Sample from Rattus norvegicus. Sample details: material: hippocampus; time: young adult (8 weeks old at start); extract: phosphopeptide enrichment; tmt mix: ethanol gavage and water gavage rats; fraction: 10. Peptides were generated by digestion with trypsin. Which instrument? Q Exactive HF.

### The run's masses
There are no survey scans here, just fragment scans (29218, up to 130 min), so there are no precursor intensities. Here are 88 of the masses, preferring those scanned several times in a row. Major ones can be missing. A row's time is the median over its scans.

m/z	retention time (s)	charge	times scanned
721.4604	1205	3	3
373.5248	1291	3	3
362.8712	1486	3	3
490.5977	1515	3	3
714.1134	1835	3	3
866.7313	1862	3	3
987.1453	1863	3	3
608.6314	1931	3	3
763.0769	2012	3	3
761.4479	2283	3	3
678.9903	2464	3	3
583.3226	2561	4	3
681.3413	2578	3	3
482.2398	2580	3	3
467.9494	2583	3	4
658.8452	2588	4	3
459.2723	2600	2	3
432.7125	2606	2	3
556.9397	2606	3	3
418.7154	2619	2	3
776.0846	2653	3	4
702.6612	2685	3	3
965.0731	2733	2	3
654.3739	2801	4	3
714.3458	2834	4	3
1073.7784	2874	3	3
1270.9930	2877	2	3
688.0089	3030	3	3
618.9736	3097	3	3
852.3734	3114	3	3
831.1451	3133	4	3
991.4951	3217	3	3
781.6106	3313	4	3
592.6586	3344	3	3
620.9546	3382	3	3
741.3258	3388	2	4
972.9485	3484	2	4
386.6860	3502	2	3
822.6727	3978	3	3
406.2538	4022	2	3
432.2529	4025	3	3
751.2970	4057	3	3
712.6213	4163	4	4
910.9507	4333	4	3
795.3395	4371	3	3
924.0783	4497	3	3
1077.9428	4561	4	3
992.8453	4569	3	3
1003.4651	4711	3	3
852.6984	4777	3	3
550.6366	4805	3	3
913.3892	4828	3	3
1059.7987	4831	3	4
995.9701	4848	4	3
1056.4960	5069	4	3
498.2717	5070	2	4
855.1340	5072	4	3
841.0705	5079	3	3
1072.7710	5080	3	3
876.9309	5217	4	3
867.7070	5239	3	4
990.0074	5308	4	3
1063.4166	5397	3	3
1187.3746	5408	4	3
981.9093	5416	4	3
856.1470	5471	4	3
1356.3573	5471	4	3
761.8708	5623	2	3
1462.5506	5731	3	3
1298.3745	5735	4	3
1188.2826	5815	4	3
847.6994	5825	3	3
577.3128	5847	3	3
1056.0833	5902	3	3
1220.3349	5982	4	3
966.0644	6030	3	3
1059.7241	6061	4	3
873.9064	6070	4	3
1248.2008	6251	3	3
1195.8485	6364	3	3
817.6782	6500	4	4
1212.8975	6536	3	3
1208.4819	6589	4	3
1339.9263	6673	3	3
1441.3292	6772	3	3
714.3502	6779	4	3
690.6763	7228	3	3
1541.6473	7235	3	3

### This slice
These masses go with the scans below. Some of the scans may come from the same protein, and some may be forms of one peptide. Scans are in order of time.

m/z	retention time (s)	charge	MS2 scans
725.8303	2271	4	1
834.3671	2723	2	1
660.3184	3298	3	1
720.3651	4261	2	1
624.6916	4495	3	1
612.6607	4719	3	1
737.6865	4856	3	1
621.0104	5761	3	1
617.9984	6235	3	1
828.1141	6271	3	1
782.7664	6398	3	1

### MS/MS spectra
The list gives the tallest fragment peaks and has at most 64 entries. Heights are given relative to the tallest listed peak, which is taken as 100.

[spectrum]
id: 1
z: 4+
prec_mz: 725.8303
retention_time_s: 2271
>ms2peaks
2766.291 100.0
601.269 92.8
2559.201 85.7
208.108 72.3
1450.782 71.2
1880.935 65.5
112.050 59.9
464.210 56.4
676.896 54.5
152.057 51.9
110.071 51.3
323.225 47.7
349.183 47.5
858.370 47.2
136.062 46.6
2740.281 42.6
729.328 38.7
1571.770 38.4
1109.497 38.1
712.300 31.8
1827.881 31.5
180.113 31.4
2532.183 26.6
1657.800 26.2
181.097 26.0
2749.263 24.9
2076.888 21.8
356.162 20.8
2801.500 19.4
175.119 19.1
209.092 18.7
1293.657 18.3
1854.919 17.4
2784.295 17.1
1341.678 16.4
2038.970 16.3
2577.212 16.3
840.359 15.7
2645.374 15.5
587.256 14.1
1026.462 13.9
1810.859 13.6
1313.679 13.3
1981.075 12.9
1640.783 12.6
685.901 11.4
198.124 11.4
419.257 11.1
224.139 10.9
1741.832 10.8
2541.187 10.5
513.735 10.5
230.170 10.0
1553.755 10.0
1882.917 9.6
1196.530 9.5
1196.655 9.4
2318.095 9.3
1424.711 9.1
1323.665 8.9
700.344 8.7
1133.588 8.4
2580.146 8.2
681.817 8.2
Suggested sequence: (+304.21)-QPPGSHLSSYTESTS(+79.97)VEQHDSSR
Confidence in the match: moderate
Protein: KIAA1671 homolog (Kiaa1671, A0A0G2JZ88), if the peptide is right
Fragment ions:
110.07: H immonium
175.12: y_1
349.18: y_3
356.16: y_6-H2O^2
464.21: y_4
513.74: y_9-H3PO4^2
601.27: y_5
712.30: y_6-NH3
729.33: y_6
840.36: y_7-H2O
858.37: y_7
1026.46: y_9-H3PO4
1341.68: b_10-NH3
1571.77: b_12-NH3
1657.80: b_13-H2O
2541.19: b_21-H3PO4

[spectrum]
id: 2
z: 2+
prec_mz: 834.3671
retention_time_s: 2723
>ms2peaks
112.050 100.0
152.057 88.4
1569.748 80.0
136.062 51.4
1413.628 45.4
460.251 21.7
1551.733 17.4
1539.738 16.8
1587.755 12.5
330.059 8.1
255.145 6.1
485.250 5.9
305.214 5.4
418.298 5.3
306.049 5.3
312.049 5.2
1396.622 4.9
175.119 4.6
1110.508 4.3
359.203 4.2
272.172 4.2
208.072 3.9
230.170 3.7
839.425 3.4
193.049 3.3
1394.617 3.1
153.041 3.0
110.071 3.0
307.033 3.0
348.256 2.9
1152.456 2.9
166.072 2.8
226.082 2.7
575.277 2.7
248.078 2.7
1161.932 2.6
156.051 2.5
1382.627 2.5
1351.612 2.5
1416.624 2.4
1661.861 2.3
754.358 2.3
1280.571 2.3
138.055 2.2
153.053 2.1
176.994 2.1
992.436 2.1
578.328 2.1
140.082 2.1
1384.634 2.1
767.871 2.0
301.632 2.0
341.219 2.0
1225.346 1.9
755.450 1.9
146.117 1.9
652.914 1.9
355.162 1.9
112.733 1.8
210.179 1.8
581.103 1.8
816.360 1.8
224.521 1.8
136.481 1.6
Suggested sequence: (+304.21)-LC(+57.02)SSSSS(+79.97)DTSPR
Confidence in the match: weak
Competing matches: (+304.21)-LC(+57.02)SSSS(+79.97)SDTSPR (very weak)
Positional isomers that this scan does not fully resolve.
Protein: Zc3hc1 protein (Zc3hc1, B2RYM6), if the peptide is right
Fragment ions (top candidate):
175.12: y_1
255.15: y_2-NH3
272.17: y_2
305.21: tag ion
359.20: y_3
418.30: b_1
460.25: y_4
575.28: y_5
578.33: b_2
839.43: b_5
992.44: y_10-H3PO4
1110.51: b_8-H3PO4
1152.46: y_11-H3PO4

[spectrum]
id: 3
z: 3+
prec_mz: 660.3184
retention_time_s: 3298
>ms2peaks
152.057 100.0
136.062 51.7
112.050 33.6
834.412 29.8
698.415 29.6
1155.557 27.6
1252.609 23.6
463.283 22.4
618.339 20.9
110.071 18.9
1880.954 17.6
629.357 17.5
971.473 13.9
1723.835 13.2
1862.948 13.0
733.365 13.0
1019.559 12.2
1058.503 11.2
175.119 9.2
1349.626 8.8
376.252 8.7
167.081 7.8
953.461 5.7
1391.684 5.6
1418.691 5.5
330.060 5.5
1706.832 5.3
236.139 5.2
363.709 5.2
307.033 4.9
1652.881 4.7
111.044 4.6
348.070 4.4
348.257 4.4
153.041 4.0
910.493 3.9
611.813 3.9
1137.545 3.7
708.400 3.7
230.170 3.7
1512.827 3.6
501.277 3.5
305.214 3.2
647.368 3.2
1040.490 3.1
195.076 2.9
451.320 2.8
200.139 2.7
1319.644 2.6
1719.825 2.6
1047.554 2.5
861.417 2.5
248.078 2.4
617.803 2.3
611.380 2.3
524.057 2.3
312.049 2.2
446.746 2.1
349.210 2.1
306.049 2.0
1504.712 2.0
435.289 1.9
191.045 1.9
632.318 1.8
Suggested sequence: (+304.21)-ASPS(+79.97)PPSHTDGAMLAR
Confidence in the match: very strong
Protein: Serine/threonine-protein kinase (Ulk1, D3ZMG0)
Fragment ions:
110.07: H immonium
175.12: y_1
305.21: tag ion
348.26: a_1
376.25: b_1
435.29: a_2
463.28: b_2
617.80: y_12-H2O^2
618.34: y_6
629.36: b_4-H3PO4
632.32: b_10-H3PO4^2
733.37: y_7
834.41: y_8
910.49: b_7-H3PO4
953.46: y_9-H2O
971.47: y_9
1040.49: y_10-H2O
1047.55: b_8-H3PO4
1058.50: y_10
1137.55: y_11-H2O
1155.56: y_11
1252.61: y_12
1391.68: b_12-H3PO4
1418.69: y_14-H3PO4

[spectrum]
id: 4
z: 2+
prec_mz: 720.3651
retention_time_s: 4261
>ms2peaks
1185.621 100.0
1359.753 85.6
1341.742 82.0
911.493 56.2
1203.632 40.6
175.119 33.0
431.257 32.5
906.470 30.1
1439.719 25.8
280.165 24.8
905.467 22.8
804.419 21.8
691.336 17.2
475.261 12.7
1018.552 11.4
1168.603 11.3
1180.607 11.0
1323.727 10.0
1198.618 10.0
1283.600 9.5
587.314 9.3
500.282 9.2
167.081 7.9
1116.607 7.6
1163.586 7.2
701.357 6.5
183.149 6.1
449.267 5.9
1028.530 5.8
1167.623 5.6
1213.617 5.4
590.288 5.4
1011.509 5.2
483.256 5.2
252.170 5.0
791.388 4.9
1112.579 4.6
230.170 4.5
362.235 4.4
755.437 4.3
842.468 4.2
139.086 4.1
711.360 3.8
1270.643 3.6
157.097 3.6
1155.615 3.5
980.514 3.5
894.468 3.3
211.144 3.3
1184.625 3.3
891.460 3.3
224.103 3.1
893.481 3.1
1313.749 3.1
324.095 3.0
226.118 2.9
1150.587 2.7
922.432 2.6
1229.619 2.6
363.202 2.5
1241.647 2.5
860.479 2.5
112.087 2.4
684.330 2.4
Suggested sequence: (+304.21)-GS(+79.97)PLNSPLDR
Confidence in the match: very strong
Protein: RCG59981 (Elfn2, A6HSL8)
Fragment ions:
112.09: R-NH3 immonium
175.12: y_1
362.24: b_1
431.26: b_2-H3PO4
483.26: y_4-NH3
500.28: y_4
587.31: y_5
684.33: y_6-NH3
701.36: y_6
711.36: precursor-H2O^2
755.44: b_5-H3PO4
842.47: b_6-H3PO4
893.48: y_8-H2O
894.47: y_8-NH3
911.49: y_8
922.43: b_6-H2O
980.51: y_9-H3PO4
1150.59: b_8
1167.62: b_9-H3PO4
1439.72: precursor

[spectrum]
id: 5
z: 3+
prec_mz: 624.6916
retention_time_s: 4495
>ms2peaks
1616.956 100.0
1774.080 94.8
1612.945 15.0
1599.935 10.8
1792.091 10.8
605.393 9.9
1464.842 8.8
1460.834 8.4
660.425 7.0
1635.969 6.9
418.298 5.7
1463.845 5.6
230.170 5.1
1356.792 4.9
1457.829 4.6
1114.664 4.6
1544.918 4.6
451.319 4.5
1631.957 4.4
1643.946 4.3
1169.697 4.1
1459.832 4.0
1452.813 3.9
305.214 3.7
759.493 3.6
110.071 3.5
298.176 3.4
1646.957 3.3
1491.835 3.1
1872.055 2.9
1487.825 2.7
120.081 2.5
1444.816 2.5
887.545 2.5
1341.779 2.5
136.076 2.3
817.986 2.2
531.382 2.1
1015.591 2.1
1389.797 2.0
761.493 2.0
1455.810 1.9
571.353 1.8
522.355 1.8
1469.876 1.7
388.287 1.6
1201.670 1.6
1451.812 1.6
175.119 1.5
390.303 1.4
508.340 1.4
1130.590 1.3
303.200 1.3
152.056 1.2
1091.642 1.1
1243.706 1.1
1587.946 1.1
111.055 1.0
Suggested sequence: (+304.21)-LLEVQGS(+79.97)RPGK(+304.21)
Confidence in the match: strong
Protein: Serine/threonine-protein phosphatase PP1-alpha catalytic subunit (Ppp1ca, P62138)
Fragment ions:
303.20: y_3^2
305.21: tag ion
390.30: a_1
418.30: b_1
451.32: y_1
508.34: y_2
531.38: b_2
605.39: y_3
660.43: b_3
759.49: b_4
761.49: y_4
887.55: b_5
1015.59: y_7-H3PO4
1114.66: y_8-H3PO4
1169.70: b_8-H3PO4
1243.71: y_9-H3PO4
1356.79: y_10-H3PO4
1872.06: precursor

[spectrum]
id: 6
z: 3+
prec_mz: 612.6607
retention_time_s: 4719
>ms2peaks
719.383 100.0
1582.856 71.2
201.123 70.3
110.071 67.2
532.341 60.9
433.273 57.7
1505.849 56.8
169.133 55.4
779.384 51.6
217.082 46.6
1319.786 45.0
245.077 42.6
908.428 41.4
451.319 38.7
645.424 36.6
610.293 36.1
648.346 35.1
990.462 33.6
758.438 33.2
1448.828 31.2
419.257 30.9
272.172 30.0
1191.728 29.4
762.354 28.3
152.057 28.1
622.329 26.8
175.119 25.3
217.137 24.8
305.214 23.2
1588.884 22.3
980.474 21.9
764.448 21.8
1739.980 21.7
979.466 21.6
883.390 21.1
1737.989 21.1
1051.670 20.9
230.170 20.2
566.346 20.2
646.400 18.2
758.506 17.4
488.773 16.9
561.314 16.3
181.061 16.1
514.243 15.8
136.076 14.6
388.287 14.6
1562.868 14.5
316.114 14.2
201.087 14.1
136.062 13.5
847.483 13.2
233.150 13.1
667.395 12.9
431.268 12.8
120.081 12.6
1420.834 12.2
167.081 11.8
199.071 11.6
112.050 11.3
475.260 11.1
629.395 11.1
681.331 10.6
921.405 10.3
Suggested sequence: (+304.21)-NLLLHRAS(+79.97)QEGTI
Confidence in the match: strong
Protein: Metal transporter CNNM4 (Cnnm4, P0C588)
Fragment ions:
110.07: H immonium
233.15: y_2
305.21: tag ion
419.26: b_1
532.34: b_2
645.42: b_3
758.51: b_4
1051.67: b_6
1191.73: b_8-H3PO4
1319.79: b_9-H3PO4
1448.83: b_10-H3PO4
1505.85: b_11-H3PO4

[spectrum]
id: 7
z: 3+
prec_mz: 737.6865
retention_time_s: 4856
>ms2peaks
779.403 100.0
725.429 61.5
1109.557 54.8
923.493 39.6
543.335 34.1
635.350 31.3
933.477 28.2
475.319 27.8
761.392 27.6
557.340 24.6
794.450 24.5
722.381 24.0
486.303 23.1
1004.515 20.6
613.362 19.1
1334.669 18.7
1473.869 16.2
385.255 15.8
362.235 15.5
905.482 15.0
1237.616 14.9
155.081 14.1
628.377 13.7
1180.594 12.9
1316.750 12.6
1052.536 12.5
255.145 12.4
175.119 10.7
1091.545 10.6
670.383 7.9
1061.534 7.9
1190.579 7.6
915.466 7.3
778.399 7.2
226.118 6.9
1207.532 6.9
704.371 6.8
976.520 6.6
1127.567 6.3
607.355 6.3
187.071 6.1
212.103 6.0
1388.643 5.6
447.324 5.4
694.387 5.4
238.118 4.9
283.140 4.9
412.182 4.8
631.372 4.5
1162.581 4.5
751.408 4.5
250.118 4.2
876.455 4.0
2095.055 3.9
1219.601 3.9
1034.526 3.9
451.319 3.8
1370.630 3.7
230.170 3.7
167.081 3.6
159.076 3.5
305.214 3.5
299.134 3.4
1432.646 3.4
Suggested sequence: (+304.21)-GLC(+57.02)SGPGAGEES(+79.97)PAATLPR
Confidence in the match: very strong
Protein: Membrane-associated progesterone receptor component 2 (Pgrmc2, Q5XIU9)
Fragment ions:
155.08: internal GP
159.08: internal GE-CO
175.12: y_1
187.07: internal GE
212.10: internal GPG
226.12: internal PGA
255.15: y_2-NH3
283.14: internal GPGA
299.13: internal SGPG
305.21: tag ion
362.24: b_1
385.26: y_3
412.18: internal PGAGE
447.32: a_2
475.32: b_2
486.30: y_4
557.34: y_5
607.36: a_3
628.38: y_6
635.35: b_3
694.39: a_4
704.37: b_4-H2O
722.38: b_4
725.43: y_7
751.41: a_5
761.39: b_5-H2O
779.40: b_5
794.45: y_8-H3PO4
876.46: b_6
905.48: a_7
915.47: b_7-H2O
923.49: y_9-H3PO4
933.48: b_7
976.52: a_8
1004.52: b_8
1052.54: y_10-H3PO4
1061.53: b_9
1109.56: y_11-H3PO4
1162.58: a_10
1180.59: y_12-H3PO4
1190.58: b_10
1207.53: y_11
1237.62: y_13-H3PO4
1334.67: y_14-H3PO4
1388.64: b_12-H3PO4
1432.65: y_14

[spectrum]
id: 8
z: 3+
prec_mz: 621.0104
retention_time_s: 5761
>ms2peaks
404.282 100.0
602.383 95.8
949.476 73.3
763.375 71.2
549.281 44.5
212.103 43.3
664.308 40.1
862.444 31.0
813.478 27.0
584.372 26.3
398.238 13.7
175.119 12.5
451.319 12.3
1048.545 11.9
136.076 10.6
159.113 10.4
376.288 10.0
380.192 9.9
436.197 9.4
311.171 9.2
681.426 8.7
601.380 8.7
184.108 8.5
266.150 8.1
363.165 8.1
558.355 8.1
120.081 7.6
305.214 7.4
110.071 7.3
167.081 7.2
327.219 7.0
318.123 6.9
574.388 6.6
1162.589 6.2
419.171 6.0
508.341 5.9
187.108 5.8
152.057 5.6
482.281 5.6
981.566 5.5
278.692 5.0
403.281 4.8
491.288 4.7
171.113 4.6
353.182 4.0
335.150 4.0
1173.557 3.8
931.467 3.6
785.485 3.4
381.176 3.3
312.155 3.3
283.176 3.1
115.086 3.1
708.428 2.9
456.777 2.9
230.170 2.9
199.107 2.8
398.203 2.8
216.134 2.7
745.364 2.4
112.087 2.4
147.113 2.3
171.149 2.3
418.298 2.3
Suggested sequence: (+304.21)-VPTPNVSVVDLTC(+57.02)R
Confidence in the match: very strong
Protein: Glyceraldehyde-3-phosphate dehydrogenase (Gapdh, P04797) (or a close relative)
Fragment ions:
112.09: R-NH3 immonium
159.11: internal VS-CO
171.11: internal PT-CO
175.12: y_1
184.11: internal PN-CO
187.11: internal VS
199.11: internal PT
212.10: internal PN
305.21: tag ion
311.17: internal PNV
318.12: y_2-NH3
335.15: y_2
376.29: a_1
398.20: internal PNVS
404.28: b_1
419.17: y_3-NH3
436.20: y_3
549.28: y_4
574.39: a_3
584.37: b_3-H2O
602.38: b_3
664.31: y_5
681.43: b_4-H2O
745.36: y_6-H2O
763.38: y_6
785.49: a_5
813.48: b_5
862.44: y_7
931.47: y_8-H2O
949.48: y_8
981.57: b_7-H2O
1048.55: y_9
1162.59: y_10

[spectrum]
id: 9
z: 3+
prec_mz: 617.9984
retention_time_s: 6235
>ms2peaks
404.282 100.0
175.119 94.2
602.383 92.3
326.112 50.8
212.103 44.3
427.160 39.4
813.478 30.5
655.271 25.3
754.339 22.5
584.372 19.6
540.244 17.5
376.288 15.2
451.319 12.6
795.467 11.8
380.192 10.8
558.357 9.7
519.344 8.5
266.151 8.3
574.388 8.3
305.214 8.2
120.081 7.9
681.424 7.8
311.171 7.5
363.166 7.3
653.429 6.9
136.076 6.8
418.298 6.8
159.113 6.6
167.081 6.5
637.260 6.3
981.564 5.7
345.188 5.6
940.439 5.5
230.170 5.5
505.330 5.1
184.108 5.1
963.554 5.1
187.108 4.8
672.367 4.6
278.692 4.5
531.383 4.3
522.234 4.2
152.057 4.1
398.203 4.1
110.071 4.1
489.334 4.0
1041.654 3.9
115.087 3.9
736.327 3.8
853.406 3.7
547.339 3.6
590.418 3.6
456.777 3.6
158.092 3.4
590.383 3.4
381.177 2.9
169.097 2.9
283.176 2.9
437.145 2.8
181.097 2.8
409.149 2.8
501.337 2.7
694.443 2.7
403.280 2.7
Compared with scan 8, this peptide measures about 9.04 Da lighter. Shared peaks include scan 8's b_1, b_3, b_5 and y_1. Moved by the same mass: scan 8's y_2 to 326.11, y_3 to 427.16, y_4 to 540.24, y_5 to 655.27, y_6 to 754.34.
Suggested sequence: (+304.21)-VPTPNVSVVDLTC(+47.98)R
Confidence in the match: strong
Protein: Glyceraldehyde-3-phosphate dehydrogenase (Gapdh, P04797) (or a close relative)
Fragment ions:
158.09: y_1-NH3
159.11: internal VS-CO
169.10: internal VS-H2O
175.12: y_1
184.11: internal PN-CO
187.11: internal VS
212.10: internal PN
305.21: tag ion
311.17: internal PNV
326.11: y_2
376.29: a_1
398.20: internal PNVS
404.28: b_1
409.15: y_3-H2O
427.16: y_3
501.34: b_2
522.23: y_4-H2O
540.24: y_4
574.39: a_3
584.37: b_3-H2O
602.38: b_3
637.26: y_5-H2O
655.27: y_5
681.42: b_4-H2O
736.33: y_6-H2O
754.34: y_6
795.47: b_5-H2O
813.48: b_5
853.41: y_7
940.44: y_8
981.56: b_7-H2O

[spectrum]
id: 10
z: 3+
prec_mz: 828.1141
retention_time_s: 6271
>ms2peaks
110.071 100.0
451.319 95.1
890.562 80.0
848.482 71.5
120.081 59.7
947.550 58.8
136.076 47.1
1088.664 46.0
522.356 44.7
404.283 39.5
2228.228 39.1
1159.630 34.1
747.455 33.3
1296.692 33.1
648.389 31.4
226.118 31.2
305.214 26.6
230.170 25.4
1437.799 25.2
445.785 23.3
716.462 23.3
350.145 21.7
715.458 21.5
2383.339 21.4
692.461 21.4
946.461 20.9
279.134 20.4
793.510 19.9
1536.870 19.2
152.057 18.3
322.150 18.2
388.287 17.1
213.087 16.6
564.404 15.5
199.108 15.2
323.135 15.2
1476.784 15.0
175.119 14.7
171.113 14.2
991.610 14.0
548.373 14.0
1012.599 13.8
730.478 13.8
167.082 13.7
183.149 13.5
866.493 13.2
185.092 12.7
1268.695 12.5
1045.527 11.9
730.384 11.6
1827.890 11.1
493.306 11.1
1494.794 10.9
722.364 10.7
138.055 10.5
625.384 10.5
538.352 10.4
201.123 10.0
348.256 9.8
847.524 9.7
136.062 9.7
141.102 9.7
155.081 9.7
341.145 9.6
Suggested sequence: (+304.21)-VFS(+79.97)LDVPDHPTPTGLAK(+304.21)
Confidence in the match: very strong
Protein: RCG59981 (Elfn2, A6HSL8)
Fragment ions:
110.07: H immonium
120.08: F immonium
171.11: internal GL
185.09: internal PD-CO
199.11: internal PT
213.09: internal PD
305.21: tag ion
350.15: internal PDH
404.28: b_1
445.79: y_6^2
451.32: y_1
522.36: y_2
692.46: y_4
793.51: y_5
848.48: b_5-H3PO4
890.56: y_6
946.46: b_5
947.55: b_6-H3PO4
991.61: y_7
1045.53: b_6
1088.66: y_8
1159.63: b_8-H3PO4
1296.69: b_9-H3PO4
1437.80: y_11
1494.79: b_11-H3PO4
1536.87: y_12

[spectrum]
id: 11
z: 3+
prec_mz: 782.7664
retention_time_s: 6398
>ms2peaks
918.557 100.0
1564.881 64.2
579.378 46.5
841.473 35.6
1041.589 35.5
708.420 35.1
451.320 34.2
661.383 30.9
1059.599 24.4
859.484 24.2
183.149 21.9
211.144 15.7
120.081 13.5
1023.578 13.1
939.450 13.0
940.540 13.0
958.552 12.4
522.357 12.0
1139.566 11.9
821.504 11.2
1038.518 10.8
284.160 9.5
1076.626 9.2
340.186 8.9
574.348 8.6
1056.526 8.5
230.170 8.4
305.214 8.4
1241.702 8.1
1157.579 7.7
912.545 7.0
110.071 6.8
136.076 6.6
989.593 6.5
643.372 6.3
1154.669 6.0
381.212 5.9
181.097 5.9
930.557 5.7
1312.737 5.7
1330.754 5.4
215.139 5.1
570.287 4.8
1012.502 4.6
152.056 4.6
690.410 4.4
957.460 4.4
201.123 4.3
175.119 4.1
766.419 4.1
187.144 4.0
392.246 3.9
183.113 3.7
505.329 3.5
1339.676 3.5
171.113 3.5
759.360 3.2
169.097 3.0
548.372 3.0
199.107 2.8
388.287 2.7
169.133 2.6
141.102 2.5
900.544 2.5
Suggested sequence: (+304.21)-SLSS(+79.97)PTVTLSAPLEGAK(+304.21)
Confidence in the match: weak
Competing matches: (+304.21)-SLS(+79.97)SPTVTLSAPLEGAK(+304.21) (weak)
Positional isomers that this scan does not fully resolve.
Protein: HECT-type E3 ubiquitin transferase (Nedd4l, A0A0G2JUY1)
Fragment ions (top candidate):
141.10: internal AP-CO
169.10: internal AP
171.11: internal PT-CO
181.10: internal PT-H2O
183.11: internal LS-H2O
183.15: internal PL-CO
187.14: internal TL-CO
199.11: internal PT
201.12: internal LS
211.14: internal PL
215.14: internal TL
305.21: tag ion
340.19: internal PLE
392.25: b_1
451.32: y_1
505.33: b_2
522.36: y_2
574.35: b_3-H2O
579.38: y_3
661.38: b_4-H3PO4
690.41: y_4-H2O
708.42: y_4
759.36: b_4
821.50: y_5
859.48: b_6-H3PO4
900.54: y_6-H2O
918.56: y_6
939.45: b_6-H2O
957.46: b_6
958.55: b_7-H3PO4
989.59: y_7
1038.52: b_7-H2O
1056.53: b_7
1059.60: b_8-H3PO4
1076.63: y_8
1139.57: b_8-H2O
1157.58: b_8
1330.75: b_11-H3PO4
1339.68: b_10-H2O

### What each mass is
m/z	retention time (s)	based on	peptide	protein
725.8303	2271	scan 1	(+304.21)-QPPGSHLSSYTESTS(+79.97)VEQHDSSR (uncertain)	KIAA1671 homolog (A0A0G2JZ88), if the peptide is right
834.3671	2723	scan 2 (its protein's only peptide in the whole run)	(+304.21)-LC(+57.02)SSSSS(+79.97)DTSPR (only a guess)	Zc3hc1, if the peptide is right (rests on one peptide)
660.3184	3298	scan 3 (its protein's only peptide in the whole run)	(+304.21)-ASPS(+79.97)PPSHTDGAMLAR	Ulk1 (rests on one peptide)
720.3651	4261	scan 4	(+304.21)-GS(+79.97)PLNSPLDR	Elfn2
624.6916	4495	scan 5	(+304.21)-LLEVQGS(+79.97)RPGK(+304.21)	Ppp1ca
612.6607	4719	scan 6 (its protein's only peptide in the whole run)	(+304.21)-NLLLHRAS(+79.97)QEGTI	Cnnm4 (rests on one peptide)
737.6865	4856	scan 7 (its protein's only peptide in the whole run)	(+304.21)-GLC(+57.02)SGPGAGEES(+79.97)PAATLPR	Pgrmc2 (rests on one peptide)
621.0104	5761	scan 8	(+304.21)-VPTPNVSVVDLTC(+57.02)R	Gapdh (or a close relative)
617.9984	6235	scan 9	(+304.21)-VPTPNVSVVDLTC(+47.98)R	Gapdh (or a close relative)
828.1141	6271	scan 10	(+304.21)-VFS(+79.97)LDVPDHPTPTGLAK(+304.21)	Elfn2
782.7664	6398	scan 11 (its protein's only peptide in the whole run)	(+304.21)-SLSS(+79.97)PTVTLSAPLEGAK(+304.21) (site uncertain)	Nedd4l (rests on one peptide)

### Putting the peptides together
- Scans 4 and 10: 2 peptides of RCG59981 (Elfn2, A6HSL8). These scans cover residues 642-658 and 667-676 of its 881 residues.